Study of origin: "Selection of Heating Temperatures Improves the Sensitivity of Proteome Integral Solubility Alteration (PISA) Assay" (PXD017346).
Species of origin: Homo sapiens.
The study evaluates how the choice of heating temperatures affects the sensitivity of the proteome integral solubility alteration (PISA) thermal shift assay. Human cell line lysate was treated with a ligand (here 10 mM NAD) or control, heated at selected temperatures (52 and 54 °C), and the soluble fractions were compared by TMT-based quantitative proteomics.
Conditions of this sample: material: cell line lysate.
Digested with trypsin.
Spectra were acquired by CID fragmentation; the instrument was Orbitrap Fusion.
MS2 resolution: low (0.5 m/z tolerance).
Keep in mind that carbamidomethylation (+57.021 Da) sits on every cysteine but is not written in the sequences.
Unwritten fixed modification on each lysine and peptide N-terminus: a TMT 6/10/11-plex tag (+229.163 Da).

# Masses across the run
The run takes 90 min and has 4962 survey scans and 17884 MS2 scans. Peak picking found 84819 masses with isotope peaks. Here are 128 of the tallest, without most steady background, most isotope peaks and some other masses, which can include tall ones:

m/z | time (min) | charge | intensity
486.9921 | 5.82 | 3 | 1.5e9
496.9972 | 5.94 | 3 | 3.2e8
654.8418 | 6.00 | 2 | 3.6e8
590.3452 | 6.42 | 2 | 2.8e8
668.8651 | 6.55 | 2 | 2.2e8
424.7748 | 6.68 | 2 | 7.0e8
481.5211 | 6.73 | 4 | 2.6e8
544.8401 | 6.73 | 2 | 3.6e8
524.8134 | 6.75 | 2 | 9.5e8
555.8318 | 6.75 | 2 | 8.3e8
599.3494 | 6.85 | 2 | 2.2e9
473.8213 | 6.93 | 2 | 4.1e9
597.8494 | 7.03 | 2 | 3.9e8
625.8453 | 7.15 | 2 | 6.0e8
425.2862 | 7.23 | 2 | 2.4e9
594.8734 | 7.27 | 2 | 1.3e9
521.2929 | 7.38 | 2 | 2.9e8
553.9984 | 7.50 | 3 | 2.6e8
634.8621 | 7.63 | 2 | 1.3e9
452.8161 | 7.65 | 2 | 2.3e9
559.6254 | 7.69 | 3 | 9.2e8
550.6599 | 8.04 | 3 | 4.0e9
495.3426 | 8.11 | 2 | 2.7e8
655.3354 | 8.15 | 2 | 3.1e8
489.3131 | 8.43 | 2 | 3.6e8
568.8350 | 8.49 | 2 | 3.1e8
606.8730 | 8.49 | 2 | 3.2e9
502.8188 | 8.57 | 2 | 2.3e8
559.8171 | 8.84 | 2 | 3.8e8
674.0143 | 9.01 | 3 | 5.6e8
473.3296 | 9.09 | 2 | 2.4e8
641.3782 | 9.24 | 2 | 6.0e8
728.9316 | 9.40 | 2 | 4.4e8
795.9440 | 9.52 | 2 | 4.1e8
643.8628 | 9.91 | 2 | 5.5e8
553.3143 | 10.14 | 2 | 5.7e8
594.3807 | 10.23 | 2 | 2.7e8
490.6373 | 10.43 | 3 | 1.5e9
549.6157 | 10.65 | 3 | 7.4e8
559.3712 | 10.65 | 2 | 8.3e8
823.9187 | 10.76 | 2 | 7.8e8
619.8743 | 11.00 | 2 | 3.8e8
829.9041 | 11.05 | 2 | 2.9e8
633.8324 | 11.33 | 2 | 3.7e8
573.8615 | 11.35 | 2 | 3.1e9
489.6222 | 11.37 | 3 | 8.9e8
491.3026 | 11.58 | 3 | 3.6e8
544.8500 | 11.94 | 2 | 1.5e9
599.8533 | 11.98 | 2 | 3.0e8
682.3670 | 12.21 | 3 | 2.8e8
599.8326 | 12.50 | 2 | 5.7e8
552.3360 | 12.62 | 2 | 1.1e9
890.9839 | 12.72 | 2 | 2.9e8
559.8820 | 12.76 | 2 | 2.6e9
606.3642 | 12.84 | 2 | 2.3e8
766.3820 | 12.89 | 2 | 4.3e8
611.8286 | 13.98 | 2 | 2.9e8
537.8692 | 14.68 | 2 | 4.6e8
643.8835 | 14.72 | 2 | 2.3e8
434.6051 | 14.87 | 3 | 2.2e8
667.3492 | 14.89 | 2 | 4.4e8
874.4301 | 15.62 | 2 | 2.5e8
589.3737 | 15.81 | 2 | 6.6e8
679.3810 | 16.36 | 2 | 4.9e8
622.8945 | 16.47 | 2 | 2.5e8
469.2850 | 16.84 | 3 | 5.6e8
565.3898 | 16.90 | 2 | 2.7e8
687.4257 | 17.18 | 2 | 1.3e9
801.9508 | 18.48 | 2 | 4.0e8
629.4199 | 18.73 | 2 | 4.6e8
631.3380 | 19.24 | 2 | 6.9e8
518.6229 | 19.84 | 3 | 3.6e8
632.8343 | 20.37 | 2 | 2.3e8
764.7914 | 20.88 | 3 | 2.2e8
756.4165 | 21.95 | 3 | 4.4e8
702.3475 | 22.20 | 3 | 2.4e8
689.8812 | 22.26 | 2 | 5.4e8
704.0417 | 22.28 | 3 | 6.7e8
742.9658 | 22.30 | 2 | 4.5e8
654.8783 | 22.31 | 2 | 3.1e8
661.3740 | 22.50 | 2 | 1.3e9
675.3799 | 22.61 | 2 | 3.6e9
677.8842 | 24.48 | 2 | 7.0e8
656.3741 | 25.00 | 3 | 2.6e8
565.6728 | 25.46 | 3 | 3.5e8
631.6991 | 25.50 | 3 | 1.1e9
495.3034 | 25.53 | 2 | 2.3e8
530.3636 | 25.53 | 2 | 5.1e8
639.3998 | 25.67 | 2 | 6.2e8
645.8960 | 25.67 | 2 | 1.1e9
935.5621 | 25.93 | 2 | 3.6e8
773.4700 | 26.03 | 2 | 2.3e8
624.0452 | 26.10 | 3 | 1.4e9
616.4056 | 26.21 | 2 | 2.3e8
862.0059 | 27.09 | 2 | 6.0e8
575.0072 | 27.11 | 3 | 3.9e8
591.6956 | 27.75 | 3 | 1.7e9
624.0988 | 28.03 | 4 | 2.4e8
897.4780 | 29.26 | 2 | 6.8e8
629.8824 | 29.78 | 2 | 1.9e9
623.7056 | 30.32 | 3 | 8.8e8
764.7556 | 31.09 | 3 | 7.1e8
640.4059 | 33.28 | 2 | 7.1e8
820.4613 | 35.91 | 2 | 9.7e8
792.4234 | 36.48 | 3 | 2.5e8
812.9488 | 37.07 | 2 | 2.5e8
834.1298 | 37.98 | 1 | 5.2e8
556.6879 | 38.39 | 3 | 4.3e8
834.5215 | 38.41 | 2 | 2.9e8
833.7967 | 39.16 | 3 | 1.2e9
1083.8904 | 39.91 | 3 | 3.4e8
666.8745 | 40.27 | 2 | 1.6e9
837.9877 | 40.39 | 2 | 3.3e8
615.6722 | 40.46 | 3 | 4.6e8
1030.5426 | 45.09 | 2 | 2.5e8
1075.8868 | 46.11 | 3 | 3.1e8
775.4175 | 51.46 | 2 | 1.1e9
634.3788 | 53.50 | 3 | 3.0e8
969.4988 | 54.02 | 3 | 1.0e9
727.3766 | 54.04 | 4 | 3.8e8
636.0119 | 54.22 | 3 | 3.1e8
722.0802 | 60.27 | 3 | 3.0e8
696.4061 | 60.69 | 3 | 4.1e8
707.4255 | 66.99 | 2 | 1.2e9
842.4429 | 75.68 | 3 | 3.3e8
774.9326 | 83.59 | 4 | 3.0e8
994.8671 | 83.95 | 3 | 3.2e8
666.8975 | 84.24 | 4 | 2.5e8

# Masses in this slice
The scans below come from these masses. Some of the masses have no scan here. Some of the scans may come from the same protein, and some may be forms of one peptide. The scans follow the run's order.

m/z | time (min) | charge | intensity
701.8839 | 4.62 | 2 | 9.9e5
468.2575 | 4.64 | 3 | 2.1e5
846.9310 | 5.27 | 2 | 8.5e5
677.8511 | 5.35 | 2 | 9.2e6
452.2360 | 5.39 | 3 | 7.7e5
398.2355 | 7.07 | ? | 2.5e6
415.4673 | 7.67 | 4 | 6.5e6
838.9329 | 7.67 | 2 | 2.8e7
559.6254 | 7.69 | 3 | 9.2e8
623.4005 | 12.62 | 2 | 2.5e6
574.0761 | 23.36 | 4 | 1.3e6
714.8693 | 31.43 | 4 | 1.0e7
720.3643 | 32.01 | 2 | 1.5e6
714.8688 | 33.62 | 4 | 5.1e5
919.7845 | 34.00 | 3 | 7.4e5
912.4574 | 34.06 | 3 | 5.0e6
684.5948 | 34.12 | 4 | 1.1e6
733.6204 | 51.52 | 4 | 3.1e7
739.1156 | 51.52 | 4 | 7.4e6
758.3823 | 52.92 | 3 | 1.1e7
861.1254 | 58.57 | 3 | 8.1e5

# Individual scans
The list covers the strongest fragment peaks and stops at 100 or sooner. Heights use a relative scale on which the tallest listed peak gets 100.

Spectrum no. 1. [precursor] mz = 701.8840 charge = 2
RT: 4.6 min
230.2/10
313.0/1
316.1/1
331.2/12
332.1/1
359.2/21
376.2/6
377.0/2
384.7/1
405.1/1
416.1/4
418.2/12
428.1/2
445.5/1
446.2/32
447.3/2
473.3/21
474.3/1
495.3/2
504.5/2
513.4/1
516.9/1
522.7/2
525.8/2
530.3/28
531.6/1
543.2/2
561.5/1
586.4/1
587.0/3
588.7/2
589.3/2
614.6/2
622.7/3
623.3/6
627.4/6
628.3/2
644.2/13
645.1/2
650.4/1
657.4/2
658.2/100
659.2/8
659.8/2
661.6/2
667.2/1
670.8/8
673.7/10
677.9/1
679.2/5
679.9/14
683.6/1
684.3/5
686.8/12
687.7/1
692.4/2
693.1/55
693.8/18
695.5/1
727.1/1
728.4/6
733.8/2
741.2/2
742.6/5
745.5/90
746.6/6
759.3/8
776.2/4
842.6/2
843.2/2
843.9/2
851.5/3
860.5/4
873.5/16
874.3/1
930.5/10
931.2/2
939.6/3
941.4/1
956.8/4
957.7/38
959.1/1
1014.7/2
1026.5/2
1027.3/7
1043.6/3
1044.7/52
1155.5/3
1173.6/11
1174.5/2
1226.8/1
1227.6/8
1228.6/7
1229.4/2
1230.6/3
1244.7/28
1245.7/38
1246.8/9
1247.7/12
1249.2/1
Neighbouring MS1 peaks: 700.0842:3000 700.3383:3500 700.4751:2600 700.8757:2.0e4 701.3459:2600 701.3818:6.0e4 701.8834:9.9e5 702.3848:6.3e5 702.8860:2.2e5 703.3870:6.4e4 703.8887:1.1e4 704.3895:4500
Peak identities: 376.2 y1, 473.3 y2, 530.3 y3, 644.2 y4, 745.5 y5, 860.5 y6, 957.7 y7, 1044.7 y8, 359.2 b1, 446.2 b2, 543.2 b3, 658.2 b4, 759.3 b5, 873.5 b6, 930.5 b7, 627.4 y4-NH3, 728.4 y5-NH3, 939.6 y7-H2O, 1026.5 y8-H2O, 428.1 b2-H2O, 331.2 a1, 418.2 a2, 693.1 p-H2O^2, 447.3 b2+i, 474.3 y2+i, 628.3 y4-NH3+i, 645.1 y4+i, 659.2 b4+i, 746.6 y5+i, 874.3 b6+i
Putative IDs: {"ESPDTNGPK": "99%"}
From: A-kinase anchor protein 12 (AKAP12, Q02952)

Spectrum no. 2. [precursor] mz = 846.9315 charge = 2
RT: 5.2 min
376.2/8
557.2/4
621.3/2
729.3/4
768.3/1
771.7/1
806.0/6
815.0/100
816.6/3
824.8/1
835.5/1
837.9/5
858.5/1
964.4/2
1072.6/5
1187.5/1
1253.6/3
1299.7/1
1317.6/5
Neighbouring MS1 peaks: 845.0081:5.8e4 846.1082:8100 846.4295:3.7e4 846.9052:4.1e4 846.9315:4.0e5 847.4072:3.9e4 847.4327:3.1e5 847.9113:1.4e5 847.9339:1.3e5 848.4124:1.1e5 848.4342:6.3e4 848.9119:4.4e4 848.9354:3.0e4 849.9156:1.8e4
Peak identities: 376.2 y1, 729.3 y4, 1072.6 y7, 621.3 b3, 835.5 b5, 964.4 b6, 1317.6 b9, 837.9 p-H2O^2
Putative IDs: {"M[Oxidation]EDTLEHTDK": "99%"}
From: A-kinase anchor protein 12 (AKAP12, Q02952)

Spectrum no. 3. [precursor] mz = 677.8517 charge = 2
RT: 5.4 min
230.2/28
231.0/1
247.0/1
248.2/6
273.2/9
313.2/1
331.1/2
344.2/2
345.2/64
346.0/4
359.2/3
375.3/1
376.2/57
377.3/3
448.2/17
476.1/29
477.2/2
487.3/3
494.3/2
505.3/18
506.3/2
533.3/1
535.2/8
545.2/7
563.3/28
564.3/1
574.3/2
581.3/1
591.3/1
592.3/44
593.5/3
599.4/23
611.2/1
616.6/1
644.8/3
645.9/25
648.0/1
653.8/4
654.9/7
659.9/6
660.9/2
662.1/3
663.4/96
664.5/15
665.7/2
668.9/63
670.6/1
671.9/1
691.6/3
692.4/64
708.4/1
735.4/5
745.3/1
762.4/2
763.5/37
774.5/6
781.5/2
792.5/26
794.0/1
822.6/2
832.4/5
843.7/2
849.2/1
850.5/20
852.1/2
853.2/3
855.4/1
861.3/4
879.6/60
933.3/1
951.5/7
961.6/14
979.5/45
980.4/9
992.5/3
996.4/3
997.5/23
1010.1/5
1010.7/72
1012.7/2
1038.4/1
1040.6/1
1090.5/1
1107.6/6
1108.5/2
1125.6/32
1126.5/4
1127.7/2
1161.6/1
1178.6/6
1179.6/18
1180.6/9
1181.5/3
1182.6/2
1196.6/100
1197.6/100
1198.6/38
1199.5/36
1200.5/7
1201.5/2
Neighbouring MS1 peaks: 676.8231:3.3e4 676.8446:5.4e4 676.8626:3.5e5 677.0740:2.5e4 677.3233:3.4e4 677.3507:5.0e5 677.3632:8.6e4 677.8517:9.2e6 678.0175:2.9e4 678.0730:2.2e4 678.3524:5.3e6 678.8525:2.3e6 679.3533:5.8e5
Peak identities: 376.2 y1, 505.3 y2, 592.3 y3, 663.4 y4, 792.5 y5, 879.6 y6, 1010.7 y7, 345.2 b1, 476.1 b2, 563.3 b3, 692.4 b4, 763.5 b5, 850.5 b6, 979.5 b7, 359.2 y1-NH3, 487.3 y2-H2O, 574.3 y3-H2O, 774.5 y5-H2O, 861.3 y6-H2O, 992.5 y7-H2O, 545.2 b3-H2O, 832.4 b6-H2O, 961.6 b7-H2O, 448.2 a2, 535.2 a3, 735.4 a5, 951.5 a7, 668.9 p-H2O^2, 377.3 y1+i, 477.2 b2+i, 506.3 y2+i, 564.3 b3+i, 593.5 y3+i, 664.5 y4+i, 980.4 b7+i
Putative IDs: {"DMSEASEK": "99%"}
From: A-kinase anchor protein 12 (AKAP12, Q02952)

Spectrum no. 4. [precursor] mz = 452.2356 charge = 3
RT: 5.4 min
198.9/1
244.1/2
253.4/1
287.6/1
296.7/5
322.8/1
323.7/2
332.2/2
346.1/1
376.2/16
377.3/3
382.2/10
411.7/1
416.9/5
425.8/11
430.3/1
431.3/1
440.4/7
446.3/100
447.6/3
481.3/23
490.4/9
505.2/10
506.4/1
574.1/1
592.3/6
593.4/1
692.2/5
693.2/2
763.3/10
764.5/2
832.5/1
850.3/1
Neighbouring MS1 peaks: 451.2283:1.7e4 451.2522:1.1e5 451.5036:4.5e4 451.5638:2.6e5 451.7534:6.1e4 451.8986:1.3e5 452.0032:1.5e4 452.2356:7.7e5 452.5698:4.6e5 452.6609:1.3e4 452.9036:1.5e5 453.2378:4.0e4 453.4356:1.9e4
Same neutral mass as scan 3, in a different charge state and at about the same time. The peaks in common include scan 3's b4, b5, b6, y1, y2 and y3.
Peak identities: 376.2 y1, 505.2 y2, 592.3 y3, 296.7 y3^2, 332.2 y4^2, 440.4 y6^2, 692.2 b4, 763.3 b5, 382.2 b5^2, 850.3 b6, 425.8 b6^2, 490.4 b7^2, 416.9 b6-H2O^2, 481.3 b7-H2O^2, 446.3 p-H2O^3, 377.3 y1+i, 506.4 y2+i, 593.4 y3+i, 693.2 b4+i, 764.5 b5+i
Putative IDs: {"DMSEASEK": "98%"}
From: A-kinase anchor protein 12 (AKAP12, Q02952)

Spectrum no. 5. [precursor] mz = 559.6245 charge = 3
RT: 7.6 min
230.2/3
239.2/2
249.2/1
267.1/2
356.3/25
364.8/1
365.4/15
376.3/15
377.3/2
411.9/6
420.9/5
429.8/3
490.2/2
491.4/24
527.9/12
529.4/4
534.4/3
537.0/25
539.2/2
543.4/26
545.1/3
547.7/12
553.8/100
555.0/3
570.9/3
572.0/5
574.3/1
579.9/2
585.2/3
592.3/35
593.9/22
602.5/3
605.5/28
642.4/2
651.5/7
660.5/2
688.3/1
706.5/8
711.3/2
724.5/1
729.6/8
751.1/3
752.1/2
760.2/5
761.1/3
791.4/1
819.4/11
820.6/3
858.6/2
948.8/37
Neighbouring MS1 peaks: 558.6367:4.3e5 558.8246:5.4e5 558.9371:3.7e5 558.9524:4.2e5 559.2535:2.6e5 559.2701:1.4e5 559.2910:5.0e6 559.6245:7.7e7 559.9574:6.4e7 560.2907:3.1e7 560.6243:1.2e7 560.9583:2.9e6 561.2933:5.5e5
Relative to scan 2, the neutral mass is about 16.00 Da lighter. Shared peaks include scan 2's y1 and y4. Shifted by that mass: scan 2's b3 to 605.5, b5 to 819.4, b6 to 948.8.
Peak identities: 376.3 y1, 491.4 y2, 592.3 y3, 729.6 y4, 365.4 y4^2, 858.6 y5, 429.8 y5^2, 537.0 y7^2, 490.2 b2, 605.5 b3, 706.5 b4, 819.4 b5, 948.8 b6, 543.4 b7^2, 593.9 b8^2, 651.5 b9^2, 527.9 y7-H2O^2, 553.8 p-H2O^3, 377.3 y1+i, 820.6 b5+i
Putative IDs: {"MEDTLEHTDK": "99%"}
From: A-kinase anchor protein 12 (AKAP12, Q02952)

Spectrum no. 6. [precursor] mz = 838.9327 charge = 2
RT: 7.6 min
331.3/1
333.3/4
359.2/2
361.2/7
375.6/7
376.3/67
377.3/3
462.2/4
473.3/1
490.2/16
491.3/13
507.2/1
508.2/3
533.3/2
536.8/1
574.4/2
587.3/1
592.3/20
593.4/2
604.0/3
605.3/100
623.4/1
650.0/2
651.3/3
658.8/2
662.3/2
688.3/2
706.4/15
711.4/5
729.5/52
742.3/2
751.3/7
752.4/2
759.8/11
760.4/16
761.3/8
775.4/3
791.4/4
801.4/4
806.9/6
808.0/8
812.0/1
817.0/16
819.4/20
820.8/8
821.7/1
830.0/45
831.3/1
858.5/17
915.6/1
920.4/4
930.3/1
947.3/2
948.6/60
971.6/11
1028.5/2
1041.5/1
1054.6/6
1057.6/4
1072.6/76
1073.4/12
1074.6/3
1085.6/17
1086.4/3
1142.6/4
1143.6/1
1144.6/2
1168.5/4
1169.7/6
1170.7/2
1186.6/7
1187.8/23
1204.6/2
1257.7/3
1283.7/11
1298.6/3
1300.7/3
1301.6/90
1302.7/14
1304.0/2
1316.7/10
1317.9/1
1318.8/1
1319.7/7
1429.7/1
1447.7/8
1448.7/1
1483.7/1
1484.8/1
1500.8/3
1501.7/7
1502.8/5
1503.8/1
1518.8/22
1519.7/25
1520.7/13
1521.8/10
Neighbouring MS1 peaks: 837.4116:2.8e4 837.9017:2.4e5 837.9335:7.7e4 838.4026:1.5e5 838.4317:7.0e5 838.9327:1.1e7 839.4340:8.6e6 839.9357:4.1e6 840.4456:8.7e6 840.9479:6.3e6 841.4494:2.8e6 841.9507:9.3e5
The same neutral mass as scan 5, at another charge and at about the same time. The peaks in common include that scan's b4, b5, b6, y1, y2, y3, y4 and y5.
Peak identities: 376.3 y1, 491.3 y2, 592.3 y3, 729.5 y4, 858.5 y5, 971.6 y6, 1072.6 y7, 1187.8 y8, 1316.7 y9, 361.2 b1, 490.2 b2, 605.3 b3, 706.4 b4, 819.4 b5, 948.6 b6, 1085.6 b7, 1186.6 b8, 1301.6 b9, 711.4 y4-H2O, 1054.6 y7-H2O, 1169.7 y8-H2O, 1298.6 y9-H2O, 801.4 b5-H2O, 1168.5 b8-H2O, 1283.7 b9-H2O, 333.3 a1, 462.2 a2, 791.4 a5, 920.4 a6, 1057.6 a7, 830.0 p-H2O^2, 377.3 y1+i, 593.4 y3+i, 1073.4 y7+i, 1086.4 b7+i, 1302.7 b9+i, 1317.9 y9+i
Putative IDs: {"MEDTLEHTDK": "99%"}
From: A-kinase anchor protein 12 (AKAP12, Q02952)

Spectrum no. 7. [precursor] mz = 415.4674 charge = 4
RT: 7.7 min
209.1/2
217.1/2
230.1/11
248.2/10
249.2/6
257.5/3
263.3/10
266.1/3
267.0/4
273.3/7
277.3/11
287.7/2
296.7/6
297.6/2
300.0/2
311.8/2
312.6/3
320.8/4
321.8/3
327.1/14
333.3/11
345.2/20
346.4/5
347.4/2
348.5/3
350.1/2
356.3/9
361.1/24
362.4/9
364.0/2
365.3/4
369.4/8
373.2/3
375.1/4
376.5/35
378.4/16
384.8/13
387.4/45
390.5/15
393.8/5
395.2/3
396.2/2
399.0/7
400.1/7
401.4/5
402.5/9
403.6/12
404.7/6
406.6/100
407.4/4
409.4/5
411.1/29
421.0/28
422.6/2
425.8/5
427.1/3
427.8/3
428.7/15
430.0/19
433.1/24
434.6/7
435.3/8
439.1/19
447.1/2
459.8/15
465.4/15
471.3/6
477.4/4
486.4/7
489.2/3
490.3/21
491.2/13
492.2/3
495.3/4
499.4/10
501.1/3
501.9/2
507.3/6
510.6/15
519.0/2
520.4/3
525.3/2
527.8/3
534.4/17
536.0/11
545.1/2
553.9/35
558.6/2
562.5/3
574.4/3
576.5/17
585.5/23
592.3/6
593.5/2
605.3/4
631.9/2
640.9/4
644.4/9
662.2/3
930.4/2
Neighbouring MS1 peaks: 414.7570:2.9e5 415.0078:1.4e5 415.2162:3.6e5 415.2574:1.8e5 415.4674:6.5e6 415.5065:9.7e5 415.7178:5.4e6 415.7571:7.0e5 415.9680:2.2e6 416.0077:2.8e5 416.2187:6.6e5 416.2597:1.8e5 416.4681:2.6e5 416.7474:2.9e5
Compared with scan 6, the neutral mass is about 18.01 Da lighter. Recurring here: scan 6's b1, b2, b3, y1 and y3. Shifted by that mass: scan 6's b6 to 930.4.
Peak identities: 376.5 y1, 592.3 y3, 430.0 y5^2, 585.5 y8^2, 361.1 b1, 490.3 b2, 605.3 b3, 930.4 b6, 534.4 b7^2, 333.3 a1, 411.1 p-H2O^4, 593.5 y3+i
Putative IDs: {"MEDT[Dehydrated]LEHTDK": "75%", "MEDTLE[Dehydrated]HTDK": "10%", "anything else": "15%"}
These differ only in where the modification sits.
From: A-kinase anchor protein 12 (AKAP12, Q02952)

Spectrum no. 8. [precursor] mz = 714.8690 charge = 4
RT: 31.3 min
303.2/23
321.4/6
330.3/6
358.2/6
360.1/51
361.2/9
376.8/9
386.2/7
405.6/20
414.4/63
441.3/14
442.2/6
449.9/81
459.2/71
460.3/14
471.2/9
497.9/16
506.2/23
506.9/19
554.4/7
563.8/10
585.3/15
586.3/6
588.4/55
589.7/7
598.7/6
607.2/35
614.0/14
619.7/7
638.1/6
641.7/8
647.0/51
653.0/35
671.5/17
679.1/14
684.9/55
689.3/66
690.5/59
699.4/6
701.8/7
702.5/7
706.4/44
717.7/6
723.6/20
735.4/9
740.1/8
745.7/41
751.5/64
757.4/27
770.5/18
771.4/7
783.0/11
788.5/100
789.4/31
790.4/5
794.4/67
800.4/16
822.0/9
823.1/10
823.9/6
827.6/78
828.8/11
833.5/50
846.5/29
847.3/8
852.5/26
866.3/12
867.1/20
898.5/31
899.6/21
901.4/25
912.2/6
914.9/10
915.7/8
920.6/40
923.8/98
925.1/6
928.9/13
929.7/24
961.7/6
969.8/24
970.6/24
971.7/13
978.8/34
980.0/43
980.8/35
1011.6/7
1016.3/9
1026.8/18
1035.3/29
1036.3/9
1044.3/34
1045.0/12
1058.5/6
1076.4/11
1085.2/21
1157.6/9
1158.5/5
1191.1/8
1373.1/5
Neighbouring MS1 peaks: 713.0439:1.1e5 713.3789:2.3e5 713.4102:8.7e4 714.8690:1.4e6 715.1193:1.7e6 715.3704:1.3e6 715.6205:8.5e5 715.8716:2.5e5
Peak identities: 303.2 y2, 360.1 y3, 459.2 y4, 588.4 y5, 689.3 y6, 788.5 y7, 901.4 y8, 823.1 y14^2, 866.3 y15^2, 923.8 y16^2, 980.0 y17^2, 1044.3 y19^2, 358.2 b2, 471.2 b3, 585.3 b4, 770.5 b6, 827.6 b7, 898.5 b8, 1011.6 b9, 735.4 b13^2, 928.9 b16^2, 978.8 b17^2, 441.3 y4-H2O, 330.3 a2, 361.2 y3+i, 460.3 y4+i, 586.3 b4+i, 789.4 y7+i, 899.6 b8+i
Putative IDs: {"GALNGQGALNSQEEEEVIVTEVGQR": "99%"}
From: A-kinase anchor protein 12 (AKAP12, Q02952)

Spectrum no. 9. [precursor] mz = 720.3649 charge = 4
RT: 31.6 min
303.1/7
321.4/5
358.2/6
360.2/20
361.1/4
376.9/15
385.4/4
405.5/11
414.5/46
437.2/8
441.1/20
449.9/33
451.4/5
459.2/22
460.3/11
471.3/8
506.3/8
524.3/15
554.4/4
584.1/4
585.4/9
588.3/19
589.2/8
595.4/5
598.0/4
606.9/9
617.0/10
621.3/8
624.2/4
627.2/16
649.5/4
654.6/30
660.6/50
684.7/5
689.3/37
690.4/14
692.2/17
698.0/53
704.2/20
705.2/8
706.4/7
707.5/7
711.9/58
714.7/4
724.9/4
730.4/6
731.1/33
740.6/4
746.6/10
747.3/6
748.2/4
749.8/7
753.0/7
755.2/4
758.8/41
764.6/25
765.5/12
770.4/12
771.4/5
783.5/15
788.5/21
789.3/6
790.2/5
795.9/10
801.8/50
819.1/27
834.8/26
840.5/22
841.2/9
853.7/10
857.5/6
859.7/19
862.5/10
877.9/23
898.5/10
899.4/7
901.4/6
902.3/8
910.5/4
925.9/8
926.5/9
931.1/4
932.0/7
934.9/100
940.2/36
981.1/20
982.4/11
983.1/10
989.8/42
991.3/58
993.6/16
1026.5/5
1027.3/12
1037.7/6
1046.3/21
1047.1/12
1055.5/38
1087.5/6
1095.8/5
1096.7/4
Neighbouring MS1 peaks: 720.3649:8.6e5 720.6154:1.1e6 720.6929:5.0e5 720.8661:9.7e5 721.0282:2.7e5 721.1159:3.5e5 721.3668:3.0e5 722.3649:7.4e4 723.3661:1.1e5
Compared with scan 8, this peptide measures about 21.98 Da heavier. Shared peaks include that scan's b8, y2, y3, y4, y5, y6, y7 and y8. Moved by the same mass, divided by the ion's charge: scan 8's b13^2 to 746.6, b16^2 to 940.2, b17^2 to 989.8, y16^2 to 934.9, y17^2 to 991.3.
Peak identities: 303.1 y2, 360.2 y3, 459.2 y4, 588.3 y5, 689.3 y6, 788.5 y7, 901.4 y8, 877.9 y15^2, 934.9 y16^2, 991.3 y17^2, 1026.5 y18^2, 1055.5 y19^2, 358.2 b2, 471.3 b3, 585.4 b4, 898.5 b8, 746.6 b13^2, 940.2 b16^2, 989.8 b17^2, 993.6 b9-H2O, 801.8 b14-H2O^2, 770.4 b6 or y7-H2O, 361.1 y3+i, 589.2 y5+i, 690.4 y6+i, 789.3 y7+i, 899.4 b8+i
Putative IDs: {"GALNGQGALNSQEEEEVIVTEVGQR and a sodium ion in place of a proton (+21.982 Da), position not fixed by the fragments": "90%"}
From: A-kinase anchor protein 12 (AKAP12, Q02952)

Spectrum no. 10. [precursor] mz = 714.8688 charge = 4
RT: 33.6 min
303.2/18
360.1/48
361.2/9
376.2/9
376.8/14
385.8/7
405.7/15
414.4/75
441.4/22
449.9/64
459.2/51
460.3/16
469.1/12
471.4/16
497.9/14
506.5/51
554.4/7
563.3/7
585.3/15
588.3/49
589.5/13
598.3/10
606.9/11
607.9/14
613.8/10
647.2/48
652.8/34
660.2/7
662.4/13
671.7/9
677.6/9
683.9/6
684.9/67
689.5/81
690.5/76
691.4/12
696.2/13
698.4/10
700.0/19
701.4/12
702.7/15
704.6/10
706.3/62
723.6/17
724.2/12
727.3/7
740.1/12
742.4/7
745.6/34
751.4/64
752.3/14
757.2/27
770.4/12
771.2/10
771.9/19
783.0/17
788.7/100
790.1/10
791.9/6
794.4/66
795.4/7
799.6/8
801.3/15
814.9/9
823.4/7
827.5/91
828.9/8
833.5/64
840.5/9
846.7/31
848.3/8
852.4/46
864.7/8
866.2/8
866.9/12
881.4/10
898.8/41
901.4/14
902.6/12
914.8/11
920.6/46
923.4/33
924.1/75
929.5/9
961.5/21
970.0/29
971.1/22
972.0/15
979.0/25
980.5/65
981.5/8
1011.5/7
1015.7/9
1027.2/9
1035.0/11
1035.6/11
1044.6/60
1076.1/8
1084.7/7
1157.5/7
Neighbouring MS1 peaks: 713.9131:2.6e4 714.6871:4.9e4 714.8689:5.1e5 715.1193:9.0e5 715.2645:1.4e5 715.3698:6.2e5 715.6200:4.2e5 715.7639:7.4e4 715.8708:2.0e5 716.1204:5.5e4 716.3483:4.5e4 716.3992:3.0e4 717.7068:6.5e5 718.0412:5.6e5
Same precursor as scan 8, but 2 min later. Shared peaks include that scan's y3, y4, y5, y6, y7, y8, y16^2 and y17^2.
Peak identities: 303.2 y2, 360.1 y3, 459.2 y4, 588.3 y5, 689.5 y6, 788.7 y7, 901.4 y8, 923.4 y16^2, 980.5 y17^2, 1015.7 y18^2, 471.4 b3, 585.3 b4, 827.5 b7, 1011.5 b9, 563.3 b10^2, 864.7 b15^2, 1084.7 b19^2, 441.4 y4-H2O, 799.6 a7, 361.2 y3+i, 460.3 y4+i
Putative IDs: {"GALNGQGALNSQEEEEVIVTEVGQR": "99%"}
From: A-kinase anchor protein 12 (AKAP12, Q02952)

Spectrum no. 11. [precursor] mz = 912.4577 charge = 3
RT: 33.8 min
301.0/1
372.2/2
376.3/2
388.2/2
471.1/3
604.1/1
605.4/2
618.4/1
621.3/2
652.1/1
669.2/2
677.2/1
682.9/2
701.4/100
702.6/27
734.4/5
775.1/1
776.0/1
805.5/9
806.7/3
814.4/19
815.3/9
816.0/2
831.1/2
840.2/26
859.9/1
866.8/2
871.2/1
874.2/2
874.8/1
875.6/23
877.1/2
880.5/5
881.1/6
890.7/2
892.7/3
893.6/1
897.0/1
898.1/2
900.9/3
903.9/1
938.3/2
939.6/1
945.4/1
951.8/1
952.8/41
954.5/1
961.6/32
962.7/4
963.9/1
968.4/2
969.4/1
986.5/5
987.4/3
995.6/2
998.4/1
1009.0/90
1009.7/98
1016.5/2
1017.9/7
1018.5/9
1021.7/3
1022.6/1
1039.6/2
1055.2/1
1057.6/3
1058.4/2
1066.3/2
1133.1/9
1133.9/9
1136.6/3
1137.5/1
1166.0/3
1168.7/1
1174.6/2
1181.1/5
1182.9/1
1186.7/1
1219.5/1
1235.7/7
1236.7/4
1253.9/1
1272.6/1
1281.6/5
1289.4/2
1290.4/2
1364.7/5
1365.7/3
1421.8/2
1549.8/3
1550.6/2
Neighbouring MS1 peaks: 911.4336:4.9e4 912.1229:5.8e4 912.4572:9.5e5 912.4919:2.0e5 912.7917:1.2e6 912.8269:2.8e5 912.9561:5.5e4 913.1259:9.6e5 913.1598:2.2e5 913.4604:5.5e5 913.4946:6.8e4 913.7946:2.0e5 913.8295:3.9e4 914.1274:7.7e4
Peak identities: 388.2 y4, 701.4 y7, 814.4 y8, 986.5 y10, 1057.6 y11, 1186.7 y12, 734.4 b4, 805.5 b5, 1021.7 b7, 1136.6 b8, 1235.7 b9, 1364.7 b10, 1549.8 b12, 840.2 b13^2, 875.6 b14^2, 961.6 b16^2, 1281.6 b23^2, 1039.6 y11-H2O, 952.8 b16-H2O^2, 1009.0 b17-H2O^2, 702.6 y7+i, 815.3 y8+i, 987.4 y10+i, 1022.6 b7+i, 1137.5 b8+i, 1236.7 b9+i, 1365.7 b10+i, 1550.6 b12+i
Putative IDs: {"YDILASEDVEGQEAATLPSEGGVR": "99%"}
From: CD2 antigen cytoplasmic tail-binding protein 2 (CD2BP2, O95400)

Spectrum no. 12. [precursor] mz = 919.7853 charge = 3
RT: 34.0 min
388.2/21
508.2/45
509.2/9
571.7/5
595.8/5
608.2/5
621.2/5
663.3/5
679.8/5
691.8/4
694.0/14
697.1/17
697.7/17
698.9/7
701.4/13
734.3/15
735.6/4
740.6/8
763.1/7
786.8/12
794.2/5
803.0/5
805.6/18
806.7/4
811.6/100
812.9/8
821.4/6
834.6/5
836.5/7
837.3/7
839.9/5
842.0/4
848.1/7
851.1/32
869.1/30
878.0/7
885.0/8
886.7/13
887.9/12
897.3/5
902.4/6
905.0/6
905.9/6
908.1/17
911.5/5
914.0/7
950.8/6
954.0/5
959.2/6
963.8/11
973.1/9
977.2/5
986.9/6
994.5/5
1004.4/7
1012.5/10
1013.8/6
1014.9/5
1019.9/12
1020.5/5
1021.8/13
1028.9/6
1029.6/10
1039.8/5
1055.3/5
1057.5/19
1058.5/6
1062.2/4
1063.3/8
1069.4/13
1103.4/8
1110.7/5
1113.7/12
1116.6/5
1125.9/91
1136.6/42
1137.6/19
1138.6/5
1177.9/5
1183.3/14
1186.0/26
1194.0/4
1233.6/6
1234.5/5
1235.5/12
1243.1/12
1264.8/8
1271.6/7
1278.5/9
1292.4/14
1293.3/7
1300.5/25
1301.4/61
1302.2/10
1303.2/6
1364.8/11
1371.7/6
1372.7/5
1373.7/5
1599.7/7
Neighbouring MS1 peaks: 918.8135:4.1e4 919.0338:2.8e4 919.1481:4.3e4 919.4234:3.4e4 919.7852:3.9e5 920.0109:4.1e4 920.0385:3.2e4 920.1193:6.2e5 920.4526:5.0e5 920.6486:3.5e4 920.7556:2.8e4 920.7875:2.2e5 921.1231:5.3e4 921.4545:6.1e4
Against scan 11, the neutral mass is about 21.98 Da heavier. Shared peaks include that scan's b4, b5, b8, b9, y4, y7 and y11. Moved by the same mass, divided by the ion's charge: that scan's b13^2 to 851.1, b14^2 to 886.7, b23^2 to 1292.4.
Peak identities: 388.2 y4, 701.4 y7, 1057.5 y11, 1371.7 y14, 811.6 y16^2, 869.1 y17^2, 977.2 y19^2, 1012.5 y20^2, 1069.4 y21^2, 1125.9 y22^2, 1183.3 y23^2, 508.2 b2, 621.2 b3, 734.3 b4, 805.6 b5, 1136.6 b8, 1235.5 b9, 694.0 b10^2, 786.8 b12^2, 851.1 b13^2, 886.7 b14^2, 1186.0 b20^2, 1243.1 b22^2, 1292.4 b23^2, 509.2 b2+i, 806.7 b5+i, 1058.5 y11+i, 1137.6 b8+i, 1372.7 y14+i
Putative IDs: {"YDILASEDVEGQEAATLPSEGGVR, carrying a sodium ion in place of a proton (+21.982 Da) at an undetermined site": "90%"}
From: CD2 antigen cytoplasmic tail-binding protein 2 (CD2BP2, O95400)

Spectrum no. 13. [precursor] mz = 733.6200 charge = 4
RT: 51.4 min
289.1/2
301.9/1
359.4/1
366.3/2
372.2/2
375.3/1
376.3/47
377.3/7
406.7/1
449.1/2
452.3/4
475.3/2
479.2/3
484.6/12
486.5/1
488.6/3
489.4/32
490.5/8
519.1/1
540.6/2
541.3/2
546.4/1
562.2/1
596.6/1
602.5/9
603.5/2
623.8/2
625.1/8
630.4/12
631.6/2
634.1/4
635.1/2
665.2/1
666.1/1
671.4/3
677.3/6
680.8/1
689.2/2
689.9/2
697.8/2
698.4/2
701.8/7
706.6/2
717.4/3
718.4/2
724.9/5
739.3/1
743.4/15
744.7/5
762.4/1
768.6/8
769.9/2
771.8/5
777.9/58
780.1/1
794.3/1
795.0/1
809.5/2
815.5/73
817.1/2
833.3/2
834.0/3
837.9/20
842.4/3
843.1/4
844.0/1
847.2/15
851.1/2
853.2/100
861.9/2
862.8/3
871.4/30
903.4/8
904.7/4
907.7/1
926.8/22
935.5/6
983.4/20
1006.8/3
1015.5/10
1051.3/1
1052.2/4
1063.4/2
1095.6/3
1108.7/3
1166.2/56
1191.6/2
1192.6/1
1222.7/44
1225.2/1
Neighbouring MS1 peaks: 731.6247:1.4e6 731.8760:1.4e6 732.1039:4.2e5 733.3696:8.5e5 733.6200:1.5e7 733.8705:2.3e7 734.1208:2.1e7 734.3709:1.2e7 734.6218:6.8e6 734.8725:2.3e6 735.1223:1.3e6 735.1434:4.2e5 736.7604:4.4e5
Peak identities: 376.3 y1, 489.4 y2, 602.5 y3, 717.4 y4, 484.6 y6^2, 634.1 y8^2, 777.9 y10^2, 871.4 y12^2, 1015.5 y14^2, 630.4 b4, 743.4 b5, 903.4 b6, 1063.4 b7, 926.8 b13^2 or y13-NH3^2, 377.3 y1+i, 490.5 y2+i, 603.5 y3+i, 631.6 b4+i, 718.4 y4+i
Putative IDs: {"EDGVLCCQGECQWLHLDLIK": "99%"}
From: Spermidine synthase (SRM, P19623)

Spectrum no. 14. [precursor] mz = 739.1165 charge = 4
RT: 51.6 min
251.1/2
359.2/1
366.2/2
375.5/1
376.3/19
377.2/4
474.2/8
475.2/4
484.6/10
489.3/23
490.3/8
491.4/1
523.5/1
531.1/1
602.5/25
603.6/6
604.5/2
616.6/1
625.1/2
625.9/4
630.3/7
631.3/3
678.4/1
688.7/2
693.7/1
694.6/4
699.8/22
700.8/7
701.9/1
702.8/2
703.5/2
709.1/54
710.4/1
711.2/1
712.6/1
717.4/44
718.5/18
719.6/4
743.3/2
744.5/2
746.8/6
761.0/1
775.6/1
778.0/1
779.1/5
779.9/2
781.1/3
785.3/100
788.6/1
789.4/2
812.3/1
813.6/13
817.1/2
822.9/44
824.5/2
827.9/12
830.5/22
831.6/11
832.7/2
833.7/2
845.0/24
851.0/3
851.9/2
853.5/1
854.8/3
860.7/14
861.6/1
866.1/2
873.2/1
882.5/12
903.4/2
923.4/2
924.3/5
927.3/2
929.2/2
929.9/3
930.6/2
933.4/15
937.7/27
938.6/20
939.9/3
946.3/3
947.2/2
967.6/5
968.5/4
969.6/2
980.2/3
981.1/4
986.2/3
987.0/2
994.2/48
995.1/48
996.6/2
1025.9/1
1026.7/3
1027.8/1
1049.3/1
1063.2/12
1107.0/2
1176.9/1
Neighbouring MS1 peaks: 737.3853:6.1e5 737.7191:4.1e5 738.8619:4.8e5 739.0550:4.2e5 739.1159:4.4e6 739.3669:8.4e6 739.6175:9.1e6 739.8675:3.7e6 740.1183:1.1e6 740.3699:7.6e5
Relative to scan 13, the neutral mass is about 21.99 Da heavier. The peaks in common include scan 13's b4, b5, b6, y1, y2, y3, y4 and y6^2.
Peak identities: 376.3 y1, 489.3 y2, 602.5 y3, 717.4 y4, 830.5 y5, 967.6 y6, 484.6 y6^2, 474.2 b2, 630.3 b4, 743.3 b5, 903.4 b6, 994.2 b14^2, 937.7 b13^2 or y13-NH3^2, 377.2 y1+i, 490.3 y2+i, 603.6 y3+i, 631.3 b4+i, 718.5 y4+i, 831.6 y5+i, 968.5 y6+i
Putative IDs: {"EDGVLCCQGECQWLHLDLIK and a sodium ion in place of a proton (+21.982 Da), position not fixed by the fragments": "90%"}
From: Spermidine synthase (SRM, P19623)

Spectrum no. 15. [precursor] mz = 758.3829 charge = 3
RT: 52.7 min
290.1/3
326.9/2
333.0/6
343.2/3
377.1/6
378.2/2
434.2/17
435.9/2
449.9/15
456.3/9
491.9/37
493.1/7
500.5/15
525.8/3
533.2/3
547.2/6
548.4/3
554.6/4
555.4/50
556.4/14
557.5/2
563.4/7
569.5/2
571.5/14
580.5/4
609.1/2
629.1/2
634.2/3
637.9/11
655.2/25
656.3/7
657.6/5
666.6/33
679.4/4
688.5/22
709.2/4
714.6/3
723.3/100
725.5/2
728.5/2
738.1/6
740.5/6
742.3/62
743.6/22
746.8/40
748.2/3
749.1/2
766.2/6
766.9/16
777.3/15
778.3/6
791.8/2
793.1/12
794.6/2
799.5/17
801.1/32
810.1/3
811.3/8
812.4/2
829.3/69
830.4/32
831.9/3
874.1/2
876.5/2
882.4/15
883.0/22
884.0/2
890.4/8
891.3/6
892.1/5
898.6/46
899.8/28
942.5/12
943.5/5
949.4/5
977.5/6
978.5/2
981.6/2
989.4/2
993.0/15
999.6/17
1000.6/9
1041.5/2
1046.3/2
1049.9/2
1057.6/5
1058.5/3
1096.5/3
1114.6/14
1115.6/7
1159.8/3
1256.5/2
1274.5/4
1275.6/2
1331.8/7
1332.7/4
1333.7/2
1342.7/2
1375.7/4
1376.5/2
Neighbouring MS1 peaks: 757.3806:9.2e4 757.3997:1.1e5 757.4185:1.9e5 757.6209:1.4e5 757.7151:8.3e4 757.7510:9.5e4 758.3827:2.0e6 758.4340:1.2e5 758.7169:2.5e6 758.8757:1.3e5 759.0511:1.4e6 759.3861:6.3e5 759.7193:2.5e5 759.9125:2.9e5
Peak identities: 290.1 y2, 377.1 y3, 655.2 y5, 742.3 y6, 829.3 y7, 942.5 y8, 1057.6 y9, 1114.6 y10, 1274.5 y11, 637.9 y11^2, 1375.7 y12, 688.5 y12^2, 343.2 b1, 456.3 b2, 555.4 b3, 799.5 b5, 898.6 b6, 449.9 b6^2, 999.6 b7, 500.5 b7^2, 1159.8 b8, 1331.8 b10, 666.6 b10^2, 723.3 b11^2, 1096.5 y10-H2O, 981.6 b7-H2O, 801.1 b13-H2O^2, 882.4 b14-H2O^2, 811.3 y14^2 or y7-H2O, 378.2 y3+i, 556.4 b3+i, 656.3 y5+i, 830.4 y7+i, 943.5 y8+i, 1000.6 b7+i, 1058.5 y9+i, 1115.6 y10+i, 1275.6 y11+i, 1332.7 b10+i, 1376.5 y12+i
Putative IDs: {"IIVPFVTCGDLSSYDSDR": "99%"}
From: tRNA (cytidine(32)/guanosine(34)-2'-O)-methyltransferase (FTSJ1, Q9UET6)

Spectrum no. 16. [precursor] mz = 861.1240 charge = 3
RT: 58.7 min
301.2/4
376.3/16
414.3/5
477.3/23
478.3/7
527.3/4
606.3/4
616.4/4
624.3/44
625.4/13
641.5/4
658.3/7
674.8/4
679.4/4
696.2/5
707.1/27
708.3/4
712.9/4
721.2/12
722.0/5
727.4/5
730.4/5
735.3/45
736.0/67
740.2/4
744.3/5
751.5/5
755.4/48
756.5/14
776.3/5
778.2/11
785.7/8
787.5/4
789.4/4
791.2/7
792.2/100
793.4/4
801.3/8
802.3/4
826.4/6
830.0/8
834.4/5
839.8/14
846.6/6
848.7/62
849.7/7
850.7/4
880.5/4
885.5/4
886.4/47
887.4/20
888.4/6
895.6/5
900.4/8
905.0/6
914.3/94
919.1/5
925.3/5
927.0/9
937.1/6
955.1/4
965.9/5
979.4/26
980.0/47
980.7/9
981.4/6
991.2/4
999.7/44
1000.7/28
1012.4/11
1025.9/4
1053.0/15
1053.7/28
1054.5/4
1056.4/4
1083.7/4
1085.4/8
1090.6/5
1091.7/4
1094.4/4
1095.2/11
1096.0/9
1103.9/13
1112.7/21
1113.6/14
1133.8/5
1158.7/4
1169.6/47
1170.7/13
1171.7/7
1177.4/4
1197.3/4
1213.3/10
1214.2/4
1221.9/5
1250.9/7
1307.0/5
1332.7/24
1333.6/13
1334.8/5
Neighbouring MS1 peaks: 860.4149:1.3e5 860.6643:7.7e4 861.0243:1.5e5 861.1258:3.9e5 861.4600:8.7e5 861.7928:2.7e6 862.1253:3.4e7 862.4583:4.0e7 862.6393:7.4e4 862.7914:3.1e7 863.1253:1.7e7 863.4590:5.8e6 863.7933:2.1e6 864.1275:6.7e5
Peak identities: 376.3 y1, 477.3 y2, 624.3 y3, 755.4 y4, 886.4 y5, 999.7 y6, 1112.7 y7, 707.1 y9^2, 927.0 y14^2, 955.1 y15^2, 1012.4 y17^2, 616.4 b4, 730.4 b6, 801.3 b7, 1169.6 b11, 1332.7 b12, 735.3 b13^2, 792.2 b14^2, 848.7 b15^2, 914.3 b16^2, 979.4 b17^2, 1053.0 b18^2, 1103.9 b19^2, 478.3 y2+i, 625.4 y3+i, 756.5 y4+i, 802.3 b7+i, 887.4 y5+i, 1000.7 y6+i, 1113.6 y7+i, 1170.7 b11+i, 1333.6 b12+i
Putative IDs: {"SLEGGGAGPVDYHLLMMFTK": "99%"}
From: Xyloside xylosyltransferase 1 (XXYLT1, Q8NBI6)

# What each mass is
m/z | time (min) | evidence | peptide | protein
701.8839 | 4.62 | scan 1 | ESPDTNGPK | AKAP12
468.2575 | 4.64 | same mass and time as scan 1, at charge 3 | ESPDTNGPK | AKAP12
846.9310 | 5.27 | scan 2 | M[Oxidation]EDTLEHTDK | AKAP12
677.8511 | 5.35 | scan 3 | DMSEASEK | AKAP12
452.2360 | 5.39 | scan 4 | DMSEASEK | AKAP12
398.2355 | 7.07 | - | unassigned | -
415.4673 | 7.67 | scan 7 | MEDT[Dehydrated]LEHTDK (site uncertain) | AKAP12
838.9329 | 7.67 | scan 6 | MEDTLEHTDK | AKAP12
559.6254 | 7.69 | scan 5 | MEDTLEHTDK | AKAP12
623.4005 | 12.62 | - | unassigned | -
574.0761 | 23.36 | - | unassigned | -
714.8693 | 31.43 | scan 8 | GALNGQGALNSQEEEEVIVTEVGQR | AKAP12
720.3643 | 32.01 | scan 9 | GALNGQGALNSQEEEEVIVTEVGQR with a sodium ion in place of a proton (+21.982 Da); the site is not settled | AKAP12
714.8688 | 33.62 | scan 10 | GALNGQGALNSQEEEEVIVTEVGQR | AKAP12
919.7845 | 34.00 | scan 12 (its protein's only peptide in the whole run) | YDILASEDVEGQEAATLPSEGGVR + a sodium ion in place of a proton (+21.982 Da) (site open) | CD2BP2 (rests on one peptide)
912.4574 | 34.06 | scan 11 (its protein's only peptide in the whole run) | YDILASEDVEGQEAATLPSEGGVR | CD2BP2 (rests on one peptide)
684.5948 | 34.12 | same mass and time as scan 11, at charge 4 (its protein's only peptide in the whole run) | YDILASEDVEGQEAATLPSEGGVR | CD2BP2 (rests on one peptide)
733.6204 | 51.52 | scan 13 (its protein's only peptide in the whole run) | EDGVLCCQGECQWLHLDLIK | SRM (rests on one peptide)
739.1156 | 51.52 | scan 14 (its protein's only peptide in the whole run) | EDGVLCCQGECQWLHLDLIK with a sodium ion in place of a proton (+21.982 Da) (unlocalised) | SRM (rests on one peptide)
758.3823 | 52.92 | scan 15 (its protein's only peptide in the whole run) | IIVPFVTCGDLSSYDSDR | FTSJ1 (rests on one peptide)
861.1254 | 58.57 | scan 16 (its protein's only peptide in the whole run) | SLEGGGAGPVDYHLLMMFTK | XXYLT1 (rests on one peptide)

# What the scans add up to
- Scans 1, 2, 3, 4, 5, 6, 7, 8, 9 and 10: 4 peptides of A-kinase anchor protein 12 (AKAP12, Q02952). These scans cover residues 86-110, 1239-1248, 1633-1640 and 1726-1734 of its 1782 residues.